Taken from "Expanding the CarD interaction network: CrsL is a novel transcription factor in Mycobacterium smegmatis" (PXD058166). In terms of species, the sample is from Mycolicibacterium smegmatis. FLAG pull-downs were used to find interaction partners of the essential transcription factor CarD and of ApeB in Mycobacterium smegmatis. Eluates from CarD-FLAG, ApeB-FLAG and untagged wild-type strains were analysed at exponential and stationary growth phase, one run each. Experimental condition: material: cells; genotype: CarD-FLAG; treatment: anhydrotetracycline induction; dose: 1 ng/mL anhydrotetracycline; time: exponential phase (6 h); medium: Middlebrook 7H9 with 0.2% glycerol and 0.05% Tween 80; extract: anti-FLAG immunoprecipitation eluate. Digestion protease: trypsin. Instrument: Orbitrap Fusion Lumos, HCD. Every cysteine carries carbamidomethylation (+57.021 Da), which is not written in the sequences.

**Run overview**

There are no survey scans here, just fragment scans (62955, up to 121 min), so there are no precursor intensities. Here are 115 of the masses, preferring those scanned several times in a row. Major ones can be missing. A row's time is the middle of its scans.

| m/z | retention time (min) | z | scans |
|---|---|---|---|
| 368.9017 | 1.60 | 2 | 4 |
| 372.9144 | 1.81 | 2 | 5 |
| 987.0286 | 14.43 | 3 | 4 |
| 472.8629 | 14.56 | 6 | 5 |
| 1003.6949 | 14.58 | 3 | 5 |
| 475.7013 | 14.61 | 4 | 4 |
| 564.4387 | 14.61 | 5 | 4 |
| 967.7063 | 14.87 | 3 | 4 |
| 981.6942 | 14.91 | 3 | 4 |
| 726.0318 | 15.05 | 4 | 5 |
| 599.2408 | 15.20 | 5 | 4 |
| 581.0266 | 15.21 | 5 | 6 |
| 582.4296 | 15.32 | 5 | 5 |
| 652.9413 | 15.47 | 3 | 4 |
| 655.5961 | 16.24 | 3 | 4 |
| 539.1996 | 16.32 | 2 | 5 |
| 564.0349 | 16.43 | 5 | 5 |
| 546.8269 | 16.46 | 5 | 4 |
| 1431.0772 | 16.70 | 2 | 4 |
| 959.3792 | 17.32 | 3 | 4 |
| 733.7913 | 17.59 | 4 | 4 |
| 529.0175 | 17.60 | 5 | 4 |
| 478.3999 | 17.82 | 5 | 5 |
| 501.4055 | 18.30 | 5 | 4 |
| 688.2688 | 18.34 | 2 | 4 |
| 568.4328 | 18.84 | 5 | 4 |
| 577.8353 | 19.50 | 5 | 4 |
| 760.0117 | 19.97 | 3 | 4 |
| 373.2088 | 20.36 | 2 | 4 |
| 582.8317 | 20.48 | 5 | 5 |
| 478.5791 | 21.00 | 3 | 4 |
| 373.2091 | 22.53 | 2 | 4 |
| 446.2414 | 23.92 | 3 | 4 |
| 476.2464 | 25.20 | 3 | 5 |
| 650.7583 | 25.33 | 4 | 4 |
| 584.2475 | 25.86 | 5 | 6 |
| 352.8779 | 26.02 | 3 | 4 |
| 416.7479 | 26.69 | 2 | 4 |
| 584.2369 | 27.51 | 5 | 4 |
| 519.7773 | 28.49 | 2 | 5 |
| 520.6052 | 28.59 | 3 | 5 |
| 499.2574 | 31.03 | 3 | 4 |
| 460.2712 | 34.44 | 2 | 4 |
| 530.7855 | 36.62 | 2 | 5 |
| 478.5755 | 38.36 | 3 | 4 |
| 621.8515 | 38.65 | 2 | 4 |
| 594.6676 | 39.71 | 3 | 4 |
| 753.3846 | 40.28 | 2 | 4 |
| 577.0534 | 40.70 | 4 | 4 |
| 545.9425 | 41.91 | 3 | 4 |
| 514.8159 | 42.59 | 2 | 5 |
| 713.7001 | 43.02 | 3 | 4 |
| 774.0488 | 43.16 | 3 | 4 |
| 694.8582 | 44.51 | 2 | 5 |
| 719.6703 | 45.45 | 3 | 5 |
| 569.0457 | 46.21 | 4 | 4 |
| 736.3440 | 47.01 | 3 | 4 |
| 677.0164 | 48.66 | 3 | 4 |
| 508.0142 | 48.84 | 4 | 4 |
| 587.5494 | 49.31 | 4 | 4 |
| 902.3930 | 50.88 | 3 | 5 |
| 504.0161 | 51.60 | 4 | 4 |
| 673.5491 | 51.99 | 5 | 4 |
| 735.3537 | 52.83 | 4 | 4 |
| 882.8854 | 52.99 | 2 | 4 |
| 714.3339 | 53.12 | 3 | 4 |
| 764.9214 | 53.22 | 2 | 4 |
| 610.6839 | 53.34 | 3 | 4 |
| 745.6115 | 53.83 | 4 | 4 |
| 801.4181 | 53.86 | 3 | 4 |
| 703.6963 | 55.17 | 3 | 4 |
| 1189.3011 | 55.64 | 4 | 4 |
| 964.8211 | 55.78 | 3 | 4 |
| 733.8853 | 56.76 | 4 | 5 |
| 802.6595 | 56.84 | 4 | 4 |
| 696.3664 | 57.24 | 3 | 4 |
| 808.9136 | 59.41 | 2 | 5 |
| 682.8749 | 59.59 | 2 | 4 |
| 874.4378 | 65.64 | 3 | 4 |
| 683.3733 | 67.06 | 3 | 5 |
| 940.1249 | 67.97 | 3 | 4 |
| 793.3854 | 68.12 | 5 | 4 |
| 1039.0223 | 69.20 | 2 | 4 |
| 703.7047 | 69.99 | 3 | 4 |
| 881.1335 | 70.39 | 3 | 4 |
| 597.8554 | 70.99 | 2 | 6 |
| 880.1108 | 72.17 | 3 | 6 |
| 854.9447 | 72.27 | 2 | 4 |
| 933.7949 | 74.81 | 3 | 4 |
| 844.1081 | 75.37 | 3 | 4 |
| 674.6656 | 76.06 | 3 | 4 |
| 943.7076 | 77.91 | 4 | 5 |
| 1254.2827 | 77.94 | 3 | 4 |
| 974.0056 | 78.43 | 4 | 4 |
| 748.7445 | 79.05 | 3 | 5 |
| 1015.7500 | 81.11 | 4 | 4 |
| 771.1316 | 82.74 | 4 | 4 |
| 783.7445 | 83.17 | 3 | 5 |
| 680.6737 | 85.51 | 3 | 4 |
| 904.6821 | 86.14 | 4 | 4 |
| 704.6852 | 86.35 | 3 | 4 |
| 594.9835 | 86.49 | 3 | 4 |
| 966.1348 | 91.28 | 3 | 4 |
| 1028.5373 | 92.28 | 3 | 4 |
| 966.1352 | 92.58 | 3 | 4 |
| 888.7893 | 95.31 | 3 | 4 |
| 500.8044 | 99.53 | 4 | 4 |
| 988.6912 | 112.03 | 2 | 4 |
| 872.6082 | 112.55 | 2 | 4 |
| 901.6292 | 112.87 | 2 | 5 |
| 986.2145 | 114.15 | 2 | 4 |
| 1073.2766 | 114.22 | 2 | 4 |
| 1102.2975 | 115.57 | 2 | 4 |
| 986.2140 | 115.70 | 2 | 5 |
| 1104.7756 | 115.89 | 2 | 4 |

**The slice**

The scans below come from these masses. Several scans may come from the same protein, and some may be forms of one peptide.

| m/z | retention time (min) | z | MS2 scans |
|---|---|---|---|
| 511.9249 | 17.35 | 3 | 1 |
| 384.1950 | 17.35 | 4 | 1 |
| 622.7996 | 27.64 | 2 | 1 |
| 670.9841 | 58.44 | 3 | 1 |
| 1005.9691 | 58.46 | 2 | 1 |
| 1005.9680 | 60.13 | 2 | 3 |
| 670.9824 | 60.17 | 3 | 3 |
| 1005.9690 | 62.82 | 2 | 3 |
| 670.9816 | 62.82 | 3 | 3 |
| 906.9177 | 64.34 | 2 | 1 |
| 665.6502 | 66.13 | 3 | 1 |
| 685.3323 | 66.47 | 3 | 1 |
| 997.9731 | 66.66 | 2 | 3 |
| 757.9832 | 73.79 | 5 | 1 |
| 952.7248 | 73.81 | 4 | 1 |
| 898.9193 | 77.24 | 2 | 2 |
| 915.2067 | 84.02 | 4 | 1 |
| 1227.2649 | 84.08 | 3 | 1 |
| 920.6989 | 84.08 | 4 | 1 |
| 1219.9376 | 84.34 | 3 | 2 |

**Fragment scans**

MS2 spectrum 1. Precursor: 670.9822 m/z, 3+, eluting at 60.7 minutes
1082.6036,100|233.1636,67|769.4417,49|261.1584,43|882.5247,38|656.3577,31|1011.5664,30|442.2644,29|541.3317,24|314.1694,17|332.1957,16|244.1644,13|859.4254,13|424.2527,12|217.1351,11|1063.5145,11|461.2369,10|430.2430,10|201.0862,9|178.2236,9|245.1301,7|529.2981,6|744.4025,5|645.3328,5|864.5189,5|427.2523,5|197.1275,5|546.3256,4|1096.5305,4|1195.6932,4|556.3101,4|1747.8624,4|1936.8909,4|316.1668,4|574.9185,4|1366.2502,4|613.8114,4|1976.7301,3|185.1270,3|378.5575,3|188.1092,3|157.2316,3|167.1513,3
Sequence: MLAGLGEEM[+15.9949]GFDVNTPWK, probability 0.90
From: UvrABC system protein A (uvrA, A0QYW4)
Fragment annotation: 217.1351 [a2] | 245.1301 [b2] | 316.1668 [b3] | 430.2430 [y3] | 645.3328 [y5] | 744.4025 [y6] | 859.4254 [y7] | 1063.5145 [y9]
Likely also present: FLAELLDVPTPK [z=2] - 244.1644 [y2] | 261.1584 [b2] | 332.1957 [b3] | 442.2644 [y4] | 461.2369 [b4] | 541.3317 [y5] | 656.3577 [y6] | 769.4417 [y7] | 882.5247 [y8] | 1011.5664 [y9] | 1082.6036 [y10] | 1195.6932 [y11]

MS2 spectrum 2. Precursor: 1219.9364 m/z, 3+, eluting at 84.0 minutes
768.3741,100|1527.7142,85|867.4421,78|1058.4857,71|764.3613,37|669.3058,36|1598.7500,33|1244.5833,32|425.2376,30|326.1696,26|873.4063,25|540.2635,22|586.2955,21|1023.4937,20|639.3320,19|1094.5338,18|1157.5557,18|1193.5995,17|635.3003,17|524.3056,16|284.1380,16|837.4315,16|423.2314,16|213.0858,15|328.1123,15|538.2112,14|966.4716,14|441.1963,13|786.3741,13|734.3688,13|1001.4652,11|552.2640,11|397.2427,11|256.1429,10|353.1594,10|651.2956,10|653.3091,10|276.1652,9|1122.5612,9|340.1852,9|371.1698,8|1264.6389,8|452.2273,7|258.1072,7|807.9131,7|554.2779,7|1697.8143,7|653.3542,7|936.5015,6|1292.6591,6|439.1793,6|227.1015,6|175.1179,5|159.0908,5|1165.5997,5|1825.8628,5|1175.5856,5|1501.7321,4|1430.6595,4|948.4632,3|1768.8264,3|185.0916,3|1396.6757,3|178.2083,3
Sequence: EVDPDLVVPDPELTLAEGAVAPWSVGQSAEYFTR, probability 0.99
From: UvrABC system protein A (uvrA, A0QYW4)
Fragment annotation: 159.0908 [imm. W] | 175.1179 [y1] | 185.0916 [internal DP-CO] | 213.0858 [internal DP] | 227.1015 [internal PE] | 256.1429 [internal PW-CO] | 258.1072 [internal AEG] | 276.1652 [y2] | 284.1380 [internal PW] | 326.1696 [internal PDL] | 328.1123 [internal DPD] | 340.1852 [internal PEL] | 353.1594 [internal PWS-H2O] | 371.1698 [internal PWS] | 423.2314 [y3] | 425.2376 [internal PDLV] | 439.1793 [internal PDPE] | 441.1963 [b4] | 524.3056 [internal PDLVV] | 538.2112 [b5-H2O] | 552.2640 [internal PDPEL] | 586.2955 [y4] | 651.2956 [b6-H2O] | 653.3091 [internal PDPELT] | 669.3058 [b6] | 764.3613 [y13++] | 768.3741 [b7] | 786.3741 [y6] | 867.4421 [b8] | 873.4063 [y7] | 1001.4652 [y8] | 1058.4857 [y9] | 1157.5557 [y10] | 1244.5833 [y11] | 1430.6595 [y12] | 1501.7321 [b14-H2O] | 1527.7142 [y13] | 1598.7500 [y14] | 1697.8143 [y15] | 1825.8628 [y17]

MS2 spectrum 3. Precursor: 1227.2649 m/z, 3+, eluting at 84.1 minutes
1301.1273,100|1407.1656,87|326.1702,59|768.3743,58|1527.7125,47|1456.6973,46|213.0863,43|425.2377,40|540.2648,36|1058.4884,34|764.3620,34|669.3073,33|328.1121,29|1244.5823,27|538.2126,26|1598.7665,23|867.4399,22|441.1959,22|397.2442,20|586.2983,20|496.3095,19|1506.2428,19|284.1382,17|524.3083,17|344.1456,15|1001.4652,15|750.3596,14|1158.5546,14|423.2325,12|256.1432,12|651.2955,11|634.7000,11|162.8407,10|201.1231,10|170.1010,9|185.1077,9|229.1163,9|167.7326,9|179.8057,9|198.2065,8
Sequence: EVDPDLVVPDPELTLAEGAVAPWSVGQSAEYFTR with a sodium ion in place of a proton (+21.982 Da); the site is not settled, probability 0.40; other, probability 0.60
From: UvrABC system protein A (uvrA, A0QYW4), if the peptide is right
Fragment annotation: 201.1231 [a2] | 213.0863 [internal DP] | 229.1163 [b2] | 256.1432 [internal PW-CO] | 284.1382 [internal PW] | 326.1702 [internal PDL] | 328.1121 [internal DPD] | 344.1456 [b3] | 423.2325 [y3] | 425.2377 [internal PDLV] | 441.1959 [b4] | 524.3083 [internal PDLVV] | 538.2126 [b5-H2O] | 586.2983 [y4] | 651.2955 [b6-H2O] | 669.3073 [b6] | 750.3596 [b7-H2O] | 764.3620 [y13++] | 768.3743 [b7] | 867.4399 [b8] | 1001.4652 [y8] | 1058.4884 [y9] | 1158.5546 [b11-H2O] | 1244.5823 [y11] | 1301.1273 [y24++] | 1407.1656 [y26++] | 1456.6973 [y27++] | 1506.2428 [y28++] | 1527.7125 [y13] | 1598.7665 [y14]

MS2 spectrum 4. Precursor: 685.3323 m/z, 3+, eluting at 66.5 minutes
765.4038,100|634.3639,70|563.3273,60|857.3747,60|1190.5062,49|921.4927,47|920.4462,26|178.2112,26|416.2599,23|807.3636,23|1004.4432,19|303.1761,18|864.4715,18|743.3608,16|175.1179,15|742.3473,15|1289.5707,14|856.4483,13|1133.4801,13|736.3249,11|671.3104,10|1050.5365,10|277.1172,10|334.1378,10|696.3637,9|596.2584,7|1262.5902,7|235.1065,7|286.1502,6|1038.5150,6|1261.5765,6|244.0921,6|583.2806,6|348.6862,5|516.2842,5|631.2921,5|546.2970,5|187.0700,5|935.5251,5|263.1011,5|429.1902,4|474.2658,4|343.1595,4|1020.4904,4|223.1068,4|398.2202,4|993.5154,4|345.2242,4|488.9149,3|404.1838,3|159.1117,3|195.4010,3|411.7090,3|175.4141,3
Sequence: TRSYYADFEGVMAFLQR, probability 0.99
From: UvrABC system protein A (uvrA, A0QYW4)
Fragment annotation: 175.1179 [y1] | 187.0700 [internal AD] | 235.1065 [internal YA] | 263.1011 [internal DF] | 277.1172 [internal FE] | 286.1502 [y2-NH3] | 303.1761 [y2] | 334.1378 [internal ADF] | 416.2599 [y3] | 429.1902 [b7++] | 546.2970 [y4-NH3] | 563.3273 [y4] | 634.3639 [y5] | 671.3104 [b5] | 742.3473 [b6] | 765.4038 [y6] | 857.3747 [b7] | 864.4715 [y7] | 921.4927 [y8] | 1004.4432 [b8] | 1050.5365 [y9] | 1133.4801 [b9] | 1190.5062 [b10] | 1261.5765 [a11] | 1262.5902 [a11 iso1] | 1289.5707 [b11]

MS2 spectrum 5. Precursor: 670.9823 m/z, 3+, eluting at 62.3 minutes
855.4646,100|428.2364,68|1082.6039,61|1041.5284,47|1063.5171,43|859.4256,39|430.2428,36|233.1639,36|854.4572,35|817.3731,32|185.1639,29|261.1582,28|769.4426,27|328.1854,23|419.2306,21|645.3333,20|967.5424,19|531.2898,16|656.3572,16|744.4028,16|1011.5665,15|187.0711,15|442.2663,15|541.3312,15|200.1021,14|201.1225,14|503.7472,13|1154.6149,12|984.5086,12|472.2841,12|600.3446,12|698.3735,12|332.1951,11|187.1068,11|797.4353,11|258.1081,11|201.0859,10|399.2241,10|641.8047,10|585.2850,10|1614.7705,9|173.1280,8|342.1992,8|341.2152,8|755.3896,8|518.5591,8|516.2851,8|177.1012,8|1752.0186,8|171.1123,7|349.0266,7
Same precursor as scan 1, but 2 min later. A modification may sit on another residue here, which would move the fragments between the two sites. Shared peaks include scan 1's y3, y5, y6, y7 and y9.
Sequence: M[+15.9949]LAGLGEEMGFDVNTPWK, probability 0.85; MLAGLGEEM[+15.9949]GFDVNTPWK, probability 0.05
Same sequence; the site is what is uncertain.
From: UvrABC system protein A (uvrA, A0QYW4)
Fragment annotation under the best match: 430.2428 [y3] | 503.7472 [y8++] | 531.2898 [y4] | 645.3333 [y5] | 744.4028 [y6] | 817.3731 [b8] | 859.4256 [y7] | 1063.5171 [y9]
Likely also present: FLAELLDVPTPK [z=2] - 261.1582 [b2] | 332.1951 [b3] | 442.2663 [y4] | 541.3312 [y5] | 656.3572 [y6] | 769.4426 [y7] | 1011.5665 [y9] | 1082.6039 [y10]

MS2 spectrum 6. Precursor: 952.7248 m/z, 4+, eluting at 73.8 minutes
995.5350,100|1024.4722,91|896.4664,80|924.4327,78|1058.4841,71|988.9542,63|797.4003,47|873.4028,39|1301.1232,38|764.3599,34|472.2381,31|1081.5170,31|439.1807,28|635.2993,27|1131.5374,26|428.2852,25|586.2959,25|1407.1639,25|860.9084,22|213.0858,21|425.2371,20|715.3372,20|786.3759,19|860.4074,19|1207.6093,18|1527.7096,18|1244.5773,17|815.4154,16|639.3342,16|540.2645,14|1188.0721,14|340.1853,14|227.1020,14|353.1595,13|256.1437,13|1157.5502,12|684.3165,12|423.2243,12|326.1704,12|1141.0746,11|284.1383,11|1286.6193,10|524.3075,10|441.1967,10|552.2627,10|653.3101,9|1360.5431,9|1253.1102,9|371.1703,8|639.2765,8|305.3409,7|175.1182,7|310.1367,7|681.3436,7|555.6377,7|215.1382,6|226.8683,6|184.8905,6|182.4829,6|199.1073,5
Sequence: not identified

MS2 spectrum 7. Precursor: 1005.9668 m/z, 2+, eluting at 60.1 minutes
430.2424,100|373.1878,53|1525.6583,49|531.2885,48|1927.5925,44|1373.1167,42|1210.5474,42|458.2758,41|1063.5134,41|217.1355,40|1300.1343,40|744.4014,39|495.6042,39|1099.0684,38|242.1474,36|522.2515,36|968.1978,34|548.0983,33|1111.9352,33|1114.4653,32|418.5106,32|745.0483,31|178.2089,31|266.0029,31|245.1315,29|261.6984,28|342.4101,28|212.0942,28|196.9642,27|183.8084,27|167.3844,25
The same neutral mass as scan 1, at another charge. The peaks in common include that scan's b2, y3, y6 and y9.
Sequence: MLAGLGEEM[+15.9949]GFDVNTPWK, probability 0.90
From: UvrABC system protein A (uvrA, A0QYW4)
Fragment annotation: 217.1355 [a2] | 242.1474 [internal LAG] | 245.1315 [b2] | 373.1878 [b4] | 430.2424 [y3] | 531.2885 [y4] | 744.4014 [y6] | 1063.5134 [y9] | 1210.5474 [y10] | 1525.6583 [y13]

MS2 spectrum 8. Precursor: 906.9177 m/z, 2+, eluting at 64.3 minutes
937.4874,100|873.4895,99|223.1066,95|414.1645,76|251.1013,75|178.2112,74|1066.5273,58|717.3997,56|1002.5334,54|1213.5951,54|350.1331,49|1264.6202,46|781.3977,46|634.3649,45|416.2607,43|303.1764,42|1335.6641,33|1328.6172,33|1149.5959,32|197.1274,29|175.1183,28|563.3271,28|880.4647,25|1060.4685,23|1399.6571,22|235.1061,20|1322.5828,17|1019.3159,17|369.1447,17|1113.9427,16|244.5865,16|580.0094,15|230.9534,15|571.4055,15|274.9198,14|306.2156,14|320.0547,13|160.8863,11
Compared with scan 4, the neutral mass is about 241.15 Da lighter. Shared peaks include that scan's y1, y2, y3, y4 and y5.
Sequence: SYYADFEGVM[+15.9949]AFLQR, probability 0.99
From: UvrABC system protein A (uvrA, A0QYW4)
Fragment annotation: 175.1183 [y1] | 223.1066 [a2] | 235.1061 [internal YA] | 251.1013 [b2] | 303.1764 [y2] | 350.1331 [internal YAD] | 414.1645 [b3] | 416.2607 [y3] | 563.3271 [y4] | 634.3649 [y5] | 717.3997 [y6-CH4SO] | 781.3977 [y6] | 873.4895 [y8-CH4SO] | 880.4647 [y7] | 937.4874 [y8] | 1002.5334 [y9-CH4SO] | 1066.5273 [y9] | 1149.5959 [y10-CH4SO] | 1213.5951 [y10] | 1264.6202 [y11-CH4SO] | 1328.6172 [y11] | 1335.6641 [y12-CH4SO] | 1399.6571 [y12]

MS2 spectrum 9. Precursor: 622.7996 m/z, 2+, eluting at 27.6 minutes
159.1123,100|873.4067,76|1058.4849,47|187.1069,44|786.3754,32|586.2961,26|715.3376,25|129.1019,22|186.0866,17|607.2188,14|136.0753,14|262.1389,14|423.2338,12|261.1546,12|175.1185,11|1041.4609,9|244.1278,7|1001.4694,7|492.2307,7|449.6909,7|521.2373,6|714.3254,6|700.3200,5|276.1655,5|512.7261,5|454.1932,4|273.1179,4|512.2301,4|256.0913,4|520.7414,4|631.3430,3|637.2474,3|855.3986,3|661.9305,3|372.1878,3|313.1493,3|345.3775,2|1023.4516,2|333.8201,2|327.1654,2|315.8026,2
Compared with scan 2, this peptide measures about 2413.20 Da lighter. The peaks in common include that scan's y1, y2, y3, y4, y6, y7, y8 and y9.
Sequence: SVGQSAEYFTR, probability 0.99
From: UvrABC system protein A (uvrA, A0QYW4)
Fragment annotation: 136.0753 [imm. Y] | 159.1123 [a2] | 175.1185 [y1] | 186.0866 [internal GQ] | 187.1069 [b2] | 244.1278 [b3] | 273.1179 [internal GQS] | 276.1655 [y2] | 372.1878 [b4] | 423.2338 [y3] | 492.2307 [y8-H2O++] | 520.7414 [y9-H2O++] | 521.2373 [y9-NH3++] | 586.2961 [y4] | 715.3376 [y5] | 786.3754 [y6] | 855.3986 [y7-H2O] | 873.4067 [y7] | 1001.4694 [y8] | 1041.4609 [y9-NH3] | 1058.4849 [y9]

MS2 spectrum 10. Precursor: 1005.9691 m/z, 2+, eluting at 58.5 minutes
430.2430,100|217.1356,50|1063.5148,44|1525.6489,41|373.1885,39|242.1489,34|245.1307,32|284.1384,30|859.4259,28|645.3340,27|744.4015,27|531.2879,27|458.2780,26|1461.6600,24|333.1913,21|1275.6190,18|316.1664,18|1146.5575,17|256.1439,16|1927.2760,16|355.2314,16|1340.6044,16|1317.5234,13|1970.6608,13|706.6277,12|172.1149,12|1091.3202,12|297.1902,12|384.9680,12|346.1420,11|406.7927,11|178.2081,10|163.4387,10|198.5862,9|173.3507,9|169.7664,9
Same neutral mass as scan 1, at another charge, but 2 min earlier. Shared peaks include that scan's b2, b3, y3, y5, y6, y7 and y9.
Sequence: MLAGLGEEM[+15.9949]GFDVNTPWK, probability 0.99
From: UvrABC system protein A (uvrA, A0QYW4)
Fragment annotation: 217.1356 [a2] | 242.1489 [internal LAG] | 245.1307 [b2] | 256.1439 [internal PW-CO] | 284.1384 [internal PW] | 316.1664 [b3] | 333.1913 [y2] | 355.2314 [internal LAGL] | 373.1885 [b4] | 430.2430 [y3] | 531.2879 [y4] | 645.3340 [y5] | 744.4015 [y6] | 859.4259 [y7] | 1063.5148 [y9] | 1146.5575 [y10-CH4SO] | 1461.6600 [y13-CH4SO] | 1525.6489 [y13]

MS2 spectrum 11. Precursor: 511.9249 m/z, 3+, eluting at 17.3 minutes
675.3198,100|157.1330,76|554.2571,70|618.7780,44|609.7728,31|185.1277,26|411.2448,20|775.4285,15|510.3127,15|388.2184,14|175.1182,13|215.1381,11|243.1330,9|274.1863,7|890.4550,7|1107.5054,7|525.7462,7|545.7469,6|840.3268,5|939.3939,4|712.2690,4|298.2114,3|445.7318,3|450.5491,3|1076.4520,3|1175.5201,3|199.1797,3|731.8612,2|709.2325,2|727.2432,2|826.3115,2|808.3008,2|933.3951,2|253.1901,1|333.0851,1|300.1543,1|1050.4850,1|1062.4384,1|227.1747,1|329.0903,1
Sequence: AILEGCDHQVHVR, probability 0.99
From: UvrABC system protein A (uvrA, A0QYW4)
Fragment annotation: 157.1330 [a2] | 175.1182 [y1] | 185.1277 [b2] | 199.1797 [internal IL-CO] | 215.1381 [internal LE-CO] | 227.1747 [internal IL] | 243.1330 [internal LE] | 274.1863 [y2] | 298.2114 [b3] | 300.1543 [internal LEG] | 333.0851 [internal GCD] | 388.2184 [y6++] | 411.2448 [y3] | 445.7318 [y7++] | 450.5491 [y11+++] | 510.3127 [y4] | 525.7462 [y8++] | 545.7469 [y9-NH3++] | 554.2571 [y9++] | 609.7728 [y10-H2O++] | 618.7780 [y10++] | 675.3198 [y11++] | 731.8612 [y12++] | 775.4285 [y6] | 890.4550 [y7] | 1050.4850 [y8] | 1107.5054 [y9]

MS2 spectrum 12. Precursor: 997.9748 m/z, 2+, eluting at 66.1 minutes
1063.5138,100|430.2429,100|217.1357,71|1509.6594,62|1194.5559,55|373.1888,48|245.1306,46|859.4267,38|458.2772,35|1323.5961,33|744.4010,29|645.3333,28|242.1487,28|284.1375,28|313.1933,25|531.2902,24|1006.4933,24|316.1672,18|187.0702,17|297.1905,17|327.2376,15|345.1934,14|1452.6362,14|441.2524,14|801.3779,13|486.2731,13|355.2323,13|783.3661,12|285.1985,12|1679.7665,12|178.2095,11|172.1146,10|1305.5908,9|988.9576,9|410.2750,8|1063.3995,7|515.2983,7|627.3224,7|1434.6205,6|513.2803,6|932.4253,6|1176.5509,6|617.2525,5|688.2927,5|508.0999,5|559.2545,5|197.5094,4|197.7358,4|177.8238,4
Against scan 7, this peptide measures about 15.98 Da lighter. The peaks in common include scan 7's b2, b4, y3, y4, y6 and y9. Shifted by that mass: scan 7's y10 to 1194.5559, y13 to 1509.6594.
Sequence: MLAGLGEEMGFDVNTPWK, probability 0.99
From: UvrABC system protein A (uvrA, A0QYW4)
Fragment annotation: 187.0702 [internal GE] | 217.1357 [a2] | 242.1487 [internal LAG] | 245.1306 [b2] | 284.1375 [internal PW] | 316.1672 [b3] | 345.1934 [a4] | 355.2323 [internal LAGL] | 373.1888 [b4] | 430.2429 [y3] | 458.2772 [a5] | 486.2731 [b5] | 513.2803 [y4-H2O] | 531.2902 [y4] | 627.3224 [y5-H2O] | 645.3333 [y5] | 744.4010 [y6] | 783.3661 [b8-H2O] | 801.3779 [b8] | 859.4267 [y7] | 932.4253 [b9] | 988.9576 [prec-H2O++] | 1006.4933 [y8] | 1063.5138 [y9] | 1176.5509 [y10-H2O] | 1194.5559 [y10] | 1305.5908 [y11-H2O] | 1323.5961 [y11] | 1434.6205 [y12-H2O] | 1452.6362 [y12] | 1509.6594 [y13] | 1679.7665 [y15]

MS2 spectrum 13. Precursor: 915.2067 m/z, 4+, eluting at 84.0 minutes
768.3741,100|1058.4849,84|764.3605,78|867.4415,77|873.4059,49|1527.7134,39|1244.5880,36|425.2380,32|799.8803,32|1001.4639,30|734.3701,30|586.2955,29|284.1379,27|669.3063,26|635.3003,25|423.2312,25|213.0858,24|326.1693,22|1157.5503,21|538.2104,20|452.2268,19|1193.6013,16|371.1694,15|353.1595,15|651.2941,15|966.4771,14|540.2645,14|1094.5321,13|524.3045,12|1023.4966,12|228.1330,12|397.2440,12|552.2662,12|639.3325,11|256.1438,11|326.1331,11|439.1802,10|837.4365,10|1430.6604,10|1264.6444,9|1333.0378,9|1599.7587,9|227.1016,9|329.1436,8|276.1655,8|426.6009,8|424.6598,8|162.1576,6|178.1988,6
Same neutral mass as scan 2, in a different charge state and at about the same time. The peaks in common include scan 2's y7, y8, y9, y10, y11, y12, y13 and y13++.
Sequence: EVDPDLVVPDPELTLAEGAVAPWSVGQSAEYFTR, probability 0.90
From: UvrABC system protein A (uvrA, A0QYW4)
Fragment annotation: 213.0858 [internal DP] | 227.1016 [internal PE] | 228.1330 [internal GAV] | 256.1438 [internal PW-CO] | 276.1655 [y2] | 284.1379 [internal PW] | 326.1331 [b3-H2O] | 326.1693 [internal PDL] | 329.1436 [internal AEGA] | 353.1595 [internal PWS-H2O] | 371.1694 [internal PWS] | 423.2312 [y3] | 425.2380 [internal PDLV] | 439.1802 [internal PDPE] | 524.3045 [internal PDLVV] | 538.2104 [b5-H2O] | 552.2662 [internal PDPEL] | 586.2955 [y4] | 651.2941 [b6-H2O] | 669.3063 [b6] | 764.3605 [y13++] | 768.3741 [b7] | 799.8803 [y14++] | 867.4415 [b8] | 873.4059 [y7] | 1001.4639 [y8] | 1058.4849 [y9] | 1157.5503 [y10] | 1244.5880 [y11] | 1430.6604 [y12] | 1527.7134 [y13]

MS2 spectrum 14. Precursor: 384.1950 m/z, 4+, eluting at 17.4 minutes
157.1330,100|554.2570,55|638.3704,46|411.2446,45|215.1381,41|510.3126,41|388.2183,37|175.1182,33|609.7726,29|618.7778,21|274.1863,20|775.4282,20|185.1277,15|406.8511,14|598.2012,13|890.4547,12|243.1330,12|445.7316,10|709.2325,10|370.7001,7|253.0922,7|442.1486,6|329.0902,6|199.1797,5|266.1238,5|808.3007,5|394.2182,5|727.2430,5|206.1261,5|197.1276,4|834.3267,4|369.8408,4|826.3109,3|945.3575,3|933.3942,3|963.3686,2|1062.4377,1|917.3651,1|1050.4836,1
Same neutral mass as scan 11, in a different charge state and at about the same time. Shared peaks include that scan's y4, y6, y6++, y7, y7++, y8, y9++ and y10++.
Sequence: AILEGCDHQVHVR, probability 0.99
From: UvrABC system protein A (uvrA, A0QYW4)
Fragment annotation: 157.1330 [a2] | 175.1182 [y1] | 185.1277 [b2] | 206.1261 [y3++] | 215.1381 [internal LE-CO] | 243.1330 [internal LE] | 253.0922 [internal DH] | 266.1238 [internal HQ] | 274.1863 [y2] | 369.8408 [y9+++] | 388.2183 [y6++] | 394.2182 [y3-NH3] | 411.2446 [y3] | 445.7316 [y7++] | 510.3126 [y4] | 554.2570 [y9++] | 609.7726 [y10-H2O++] | 618.7778 [y10++] | 638.3704 [y5] | 775.4282 [y6] | 890.4547 [y7] | 1050.4836 [y8]

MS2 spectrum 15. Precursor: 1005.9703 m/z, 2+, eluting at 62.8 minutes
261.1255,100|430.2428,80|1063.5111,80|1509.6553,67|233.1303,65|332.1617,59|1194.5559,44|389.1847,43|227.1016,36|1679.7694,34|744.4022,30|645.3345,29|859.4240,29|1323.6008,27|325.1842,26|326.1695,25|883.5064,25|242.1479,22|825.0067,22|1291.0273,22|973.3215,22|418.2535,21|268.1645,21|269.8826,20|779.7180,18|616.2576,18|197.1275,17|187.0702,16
Same neutral mass as scan 5, at another charge. Shared peaks include that scan's y3, y5, y6, y7 and y9.
Sequence: M[+15.9949]LAGLGEEMGFDVNTPWK, probability 0.99
From: UvrABC system protein A (uvrA, A0QYW4)
Fragment annotation: 187.0702 [internal GE] | 197.1275 [b2-CH4SO] | 233.1303 [a2] | 242.1479 [internal LAG] | 261.1255 [b2] | 268.1645 [b3-CH4SO] | 325.1842 [b4-CH4SO] | 332.1617 [b3] | 389.1847 [b4] | 430.2428 [y3] | 645.3345 [y5] | 744.4022 [y6] | 859.4240 [y7] | 1063.5111 [y9] | 1194.5559 [y10] | 1323.6008 [y11] | 1509.6553 [y13] | 1679.7694 [y15]

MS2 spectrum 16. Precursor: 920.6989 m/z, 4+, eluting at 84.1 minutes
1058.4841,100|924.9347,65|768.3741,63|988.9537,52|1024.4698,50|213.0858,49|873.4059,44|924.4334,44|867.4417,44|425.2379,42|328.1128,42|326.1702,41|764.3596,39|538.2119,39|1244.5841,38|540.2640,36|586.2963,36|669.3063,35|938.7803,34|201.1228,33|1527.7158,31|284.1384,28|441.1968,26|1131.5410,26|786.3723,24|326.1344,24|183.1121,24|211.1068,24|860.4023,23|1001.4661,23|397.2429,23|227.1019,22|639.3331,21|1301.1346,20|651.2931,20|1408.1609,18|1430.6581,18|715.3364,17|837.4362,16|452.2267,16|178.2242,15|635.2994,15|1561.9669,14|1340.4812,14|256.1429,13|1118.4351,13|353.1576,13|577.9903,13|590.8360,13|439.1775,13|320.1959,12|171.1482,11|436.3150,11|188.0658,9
Sequence: not identified

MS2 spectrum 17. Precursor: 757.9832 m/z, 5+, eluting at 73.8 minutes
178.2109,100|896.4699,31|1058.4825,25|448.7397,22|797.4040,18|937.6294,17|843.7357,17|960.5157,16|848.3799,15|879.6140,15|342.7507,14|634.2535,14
Against scan 13, the neutral mass is about 128.08 Da heavier. Shared peaks include scan 13's y9. Moved by the same mass: scan 13's b6 to 797.4040 (b7 here), b7 to 896.4699 (b8 here).
Sequence: KEVDPDLVVPDPELTLAEGAVAPWSVGQSAEYFTR, probability 0.60; other, probability 0.40
From: UvrABC system protein A (uvrA, A0QYW4), if the peptide is right
Fragment annotation: 448.7397 [b8++] | 797.4040 [b7] | 896.4699 [b8] | 1058.4825 [y9]

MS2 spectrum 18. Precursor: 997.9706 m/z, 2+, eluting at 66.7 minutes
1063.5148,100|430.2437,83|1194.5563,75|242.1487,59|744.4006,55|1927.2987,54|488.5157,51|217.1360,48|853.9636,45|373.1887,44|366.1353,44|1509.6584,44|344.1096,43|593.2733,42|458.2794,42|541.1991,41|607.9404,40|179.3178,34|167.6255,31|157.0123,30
Same precursor as scan 12. Recurring here: scan 12's b4, y3, y6, y9, y10 and y13.
Sequence: MLAGLGEEMGFDVNTPWK, probability 0.90
From: UvrABC system protein A (uvrA, A0QYW4)
Fragment annotation: 217.1360 [a2] | 242.1487 [internal LAG] | 373.1887 [b4] | 430.2437 [y3] | 744.4006 [y6] | 1063.5148 [y9] | 1194.5563 [y10] | 1509.6584 [y13]

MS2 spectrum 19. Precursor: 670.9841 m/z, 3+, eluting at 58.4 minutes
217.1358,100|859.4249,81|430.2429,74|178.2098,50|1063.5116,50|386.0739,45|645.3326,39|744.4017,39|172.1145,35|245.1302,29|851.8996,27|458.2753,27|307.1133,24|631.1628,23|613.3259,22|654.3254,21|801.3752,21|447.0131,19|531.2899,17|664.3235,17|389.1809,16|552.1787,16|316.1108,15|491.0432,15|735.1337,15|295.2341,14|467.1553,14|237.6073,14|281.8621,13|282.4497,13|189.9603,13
Same neutral mass as scan 15, at another charge, but 4 min earlier. A modification may sit on another residue here, which would move the fragments between the two sites. The peaks in common include scan 15's y3, y5, y6, y7 and y9.
Sequence: MLAGLGEEM[+15.9949]GFDVNTPWK, probability 0.85; other, probability 0.15
From: UvrABC system protein A (uvrA, A0QYW4)
Fragment annotation: 217.1358 [a2] | 245.1302 [b2] | 316.1108 [internal GEE] | 430.2429 [y3] | 467.1553 [internal M[+15.9949]GFD] | 531.2899 [y4] | 645.3326 [y5] | 654.3254 [b7-H2O] | 744.4017 [y6] | 801.3752 [b8] | 859.4249 [y7] | 1063.5116 [y9]

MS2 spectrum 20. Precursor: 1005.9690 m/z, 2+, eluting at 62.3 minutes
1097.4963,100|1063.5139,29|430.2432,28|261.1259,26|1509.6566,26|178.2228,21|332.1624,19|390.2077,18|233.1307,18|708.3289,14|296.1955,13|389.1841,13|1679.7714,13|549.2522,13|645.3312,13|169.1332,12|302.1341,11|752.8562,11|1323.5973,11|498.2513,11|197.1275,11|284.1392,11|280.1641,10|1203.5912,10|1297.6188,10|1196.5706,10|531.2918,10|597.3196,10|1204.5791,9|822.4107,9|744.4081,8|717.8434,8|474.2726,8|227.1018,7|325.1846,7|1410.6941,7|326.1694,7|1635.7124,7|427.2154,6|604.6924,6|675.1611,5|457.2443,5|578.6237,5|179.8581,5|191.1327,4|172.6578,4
Same precursor as scan 10, but 4 min later. A modification may sit on another residue here, which would move the fragments between the two sites. Shared peaks include that scan's y3, y4, y5, y6 and y9.
Sequence: M[+15.9949]LAGLGEEMGFDVNTPWK, probability 0.99
From: UvrABC system protein A (uvrA, A0QYW4)
Fragment annotation: 197.1275 [b2-CH4SO] | 233.1307 [a2] | 261.1259 [b2] | 325.1846 [b4-CH4SO] | 332.1624 [b3] | 389.1841 [b4] | 430.2432 [y3] | 531.2918 [y4] | 645.3312 [y5] | 744.4081 [y6] | 1063.5139 [y9] | 1323.5973 [y11] | 1509.6566 [y13] | 1679.7714 [y15]
Likely also present: KTAEDYLGEPVTEAVITVPAYFNDSQR [z=3] - 390.2077 [y3] | 1097.4963 [y9] | 1196.5706 [y10] | 1203.5912 [b11] | 1297.6188 [y11] | 1410.6941 [y12]

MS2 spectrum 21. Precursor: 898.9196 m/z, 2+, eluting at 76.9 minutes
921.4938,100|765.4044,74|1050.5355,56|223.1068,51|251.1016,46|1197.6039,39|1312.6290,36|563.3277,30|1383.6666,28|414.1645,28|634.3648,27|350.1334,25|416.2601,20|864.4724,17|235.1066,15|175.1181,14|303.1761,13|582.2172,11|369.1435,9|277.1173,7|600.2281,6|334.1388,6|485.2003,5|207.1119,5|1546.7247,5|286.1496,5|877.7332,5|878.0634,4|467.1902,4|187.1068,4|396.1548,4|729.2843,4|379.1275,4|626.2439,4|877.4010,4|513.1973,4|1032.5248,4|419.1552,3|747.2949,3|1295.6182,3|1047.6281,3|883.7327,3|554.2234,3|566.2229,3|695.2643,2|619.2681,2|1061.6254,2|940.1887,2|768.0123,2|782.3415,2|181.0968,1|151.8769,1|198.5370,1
Against scan 8, the neutral mass is about 16.00 Da lighter. Shared peaks include that scan's b2, b3, y1, y2, y3, y4 and y5. Shifted by that mass: scan 8's y6 to 765.4044, y7 to 864.4724, y8 to 921.4938, y9 to 1050.5355, y10 to 1197.6039.
Sequence: SYYADFEGVMAFLQR, probability 0.99
From: UvrABC system protein A (uvrA, A0QYW4)
Fragment annotation: 175.1181 [y1] | 207.1119 [internal YA-CO] | 223.1068 [a2] | 235.1066 [internal YA] | 251.1016 [b2] | 277.1173 [internal FE] | 286.1496 [y2-NH3] | 303.1761 [y2] | 334.1388 [internal ADF] | 350.1334 [internal YAD] | 396.1548 [b3-H2O] | 414.1645 [b3] | 416.2601 [y3] | 467.1902 [b4-H2O] | 485.2003 [b4] | 513.1973 [internal YYAD] | 563.3277 [y4] | 582.2172 [b5-H2O] | 600.2281 [b5] | 634.3648 [y5] | 729.2843 [b6-H2O] | 747.2949 [b6] | 765.4044 [y6] | 864.4724 [y7] | 921.4938 [y8] | 1032.5248 [y9-H2O] | 1050.5355 [y9] | 1197.6039 [y10] | 1312.6290 [y11] | 1383.6666 [y12] | 1546.7247 [y13]

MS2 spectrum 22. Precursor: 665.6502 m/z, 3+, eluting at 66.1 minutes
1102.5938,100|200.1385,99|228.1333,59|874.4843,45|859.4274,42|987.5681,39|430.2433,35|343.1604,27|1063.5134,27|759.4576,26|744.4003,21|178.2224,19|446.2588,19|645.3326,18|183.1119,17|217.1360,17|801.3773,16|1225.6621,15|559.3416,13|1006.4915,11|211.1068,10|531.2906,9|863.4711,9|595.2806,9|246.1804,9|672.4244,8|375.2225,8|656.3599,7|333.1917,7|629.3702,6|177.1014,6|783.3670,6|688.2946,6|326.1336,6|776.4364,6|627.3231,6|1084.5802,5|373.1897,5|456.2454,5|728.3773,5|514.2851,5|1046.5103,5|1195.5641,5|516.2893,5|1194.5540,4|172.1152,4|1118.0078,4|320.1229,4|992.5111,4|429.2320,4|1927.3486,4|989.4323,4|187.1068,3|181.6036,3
Same neutral mass as scan 18, at another charge. Shared peaks include that scan's b4, y3, y6, y9 and y10.
Sequence: MLAGLGEEMGFDVNTPWK, probability 0.99
From: UvrABC system protein A (uvrA, A0QYW4)
Fragment annotation: 217.1360 [a2] | 320.1229 [internal GFD] | 333.1917 [y2] | 373.1897 [b4] | 430.2433 [y3] | 531.2906 [y4] | 627.3231 [y5-H2O] | 645.3326 [y5] | 744.4003 [y6] | 783.3670 [b8-H2O] | 801.3773 [b8] | 859.4274 [y7] | 989.4323 [b10] | 1006.4915 [y8] | 1063.5134 [y9] | 1194.5540 [y10] | 1195.5641 [y10 iso1]
Likely also present: NLDLDSIIAEVK [z=2] - 228.1333 [b2] | 246.1804 [y2] | 343.1604 [b3] | 375.2225 [y3] | 446.2588 [y4] | 456.2454 [b4] | 559.3416 [y5] | 672.4244 [y6] | 759.4576 [y7] | 874.4843 [y8] | 987.5681 [y9] | 1102.5938 [y10]

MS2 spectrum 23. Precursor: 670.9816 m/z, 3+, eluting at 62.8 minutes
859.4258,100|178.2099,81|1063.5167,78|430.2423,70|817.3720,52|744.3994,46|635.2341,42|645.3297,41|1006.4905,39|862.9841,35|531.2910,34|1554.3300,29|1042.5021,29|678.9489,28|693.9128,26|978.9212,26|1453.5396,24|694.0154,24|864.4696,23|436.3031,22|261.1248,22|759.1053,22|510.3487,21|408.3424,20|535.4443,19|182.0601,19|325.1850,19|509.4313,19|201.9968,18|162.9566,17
The same neutral mass as scan 20, at another charge. Recurring here: that scan's b2, y3, y4, y5, y6 and y9.
Sequence: M[+15.9949]LAGLGEEMGFDVNTPWK, probability 0.99
From: UvrABC system protein A (uvrA, A0QYW4)
Fragment annotation: 261.1248 [b2] | 325.1850 [b4-CH4SO] | 430.2423 [y3] | 531.2910 [y4] | 645.3297 [y5] | 744.3994 [y6] | 817.3720 [b8] | 859.4258 [y7] | 1006.4905 [y8] | 1063.5167 [y9]

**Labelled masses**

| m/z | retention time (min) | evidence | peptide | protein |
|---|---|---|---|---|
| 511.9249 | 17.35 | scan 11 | AILEGCDHQVHVR | uvrA |
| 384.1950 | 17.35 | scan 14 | AILEGCDHQVHVR | uvrA |
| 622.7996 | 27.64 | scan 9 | SVGQSAEYFTR | uvrA |
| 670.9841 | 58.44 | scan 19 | MLAGLGEEM[+15.9949]GFDVNTPWK | uvrA |
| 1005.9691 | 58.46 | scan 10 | MLAGLGEEM[+15.9949]GFDVNTPWK | uvrA |
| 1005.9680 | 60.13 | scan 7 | MLAGLGEEM[+15.9949]GFDVNTPWK | uvrA |
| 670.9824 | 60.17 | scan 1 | MLAGLGEEM[+15.9949]GFDVNTPWK | uvrA |
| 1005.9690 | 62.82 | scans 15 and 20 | M[+15.9949]LAGLGEEMGFDVNTPWK | uvrA |
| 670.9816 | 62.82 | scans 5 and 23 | M[+15.9949]LAGLGEEMGFDVNTPWK | uvrA |
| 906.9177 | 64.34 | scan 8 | SYYADFEGVM[+15.9949]AFLQR | uvrA |
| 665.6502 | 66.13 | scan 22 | MLAGLGEEMGFDVNTPWK | uvrA |
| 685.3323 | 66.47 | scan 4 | TRSYYADFEGVMAFLQR | uvrA |
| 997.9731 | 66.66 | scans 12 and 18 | MLAGLGEEMGFDVNTPWK | uvrA |
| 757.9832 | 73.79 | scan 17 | KEVDPDLVVPDPELTLAEGAVAPWSVGQSAEYFTR (uncertain) | uvrA, if the peptide is right |
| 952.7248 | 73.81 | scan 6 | unknown | - |
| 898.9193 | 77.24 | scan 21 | SYYADFEGVMAFLQR | uvrA |
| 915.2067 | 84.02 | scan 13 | EVDPDLVVPDPELTLAEGAVAPWSVGQSAEYFTR | uvrA |
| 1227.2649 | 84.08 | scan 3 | EVDPDLVVPDPELTLAEGAVAPWSVGQSAEYFTR and a sodium ion in place of a proton (+21.982 Da), position not fixed by the fragments (only a guess) | uvrA, if the peptide is right |
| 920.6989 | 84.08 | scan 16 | unknown | - |
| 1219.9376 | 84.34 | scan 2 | EVDPDLVVPDPELTLAEGAVAPWSVGQSAEYFTR | uvrA |

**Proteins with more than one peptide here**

- Scans 1, 2, 4, 5, 7, 8, 9, 10, 11, 12, 13, 14, 15, 18, 19, 20, 21, 22 and 23: 6 peptides of UvrABC system protein A (uvrA, A0QYW4). These scans cover residues 293-344, 353-365 and 373-389 of its 964 residues. Scans 3 and 17 may belong here too.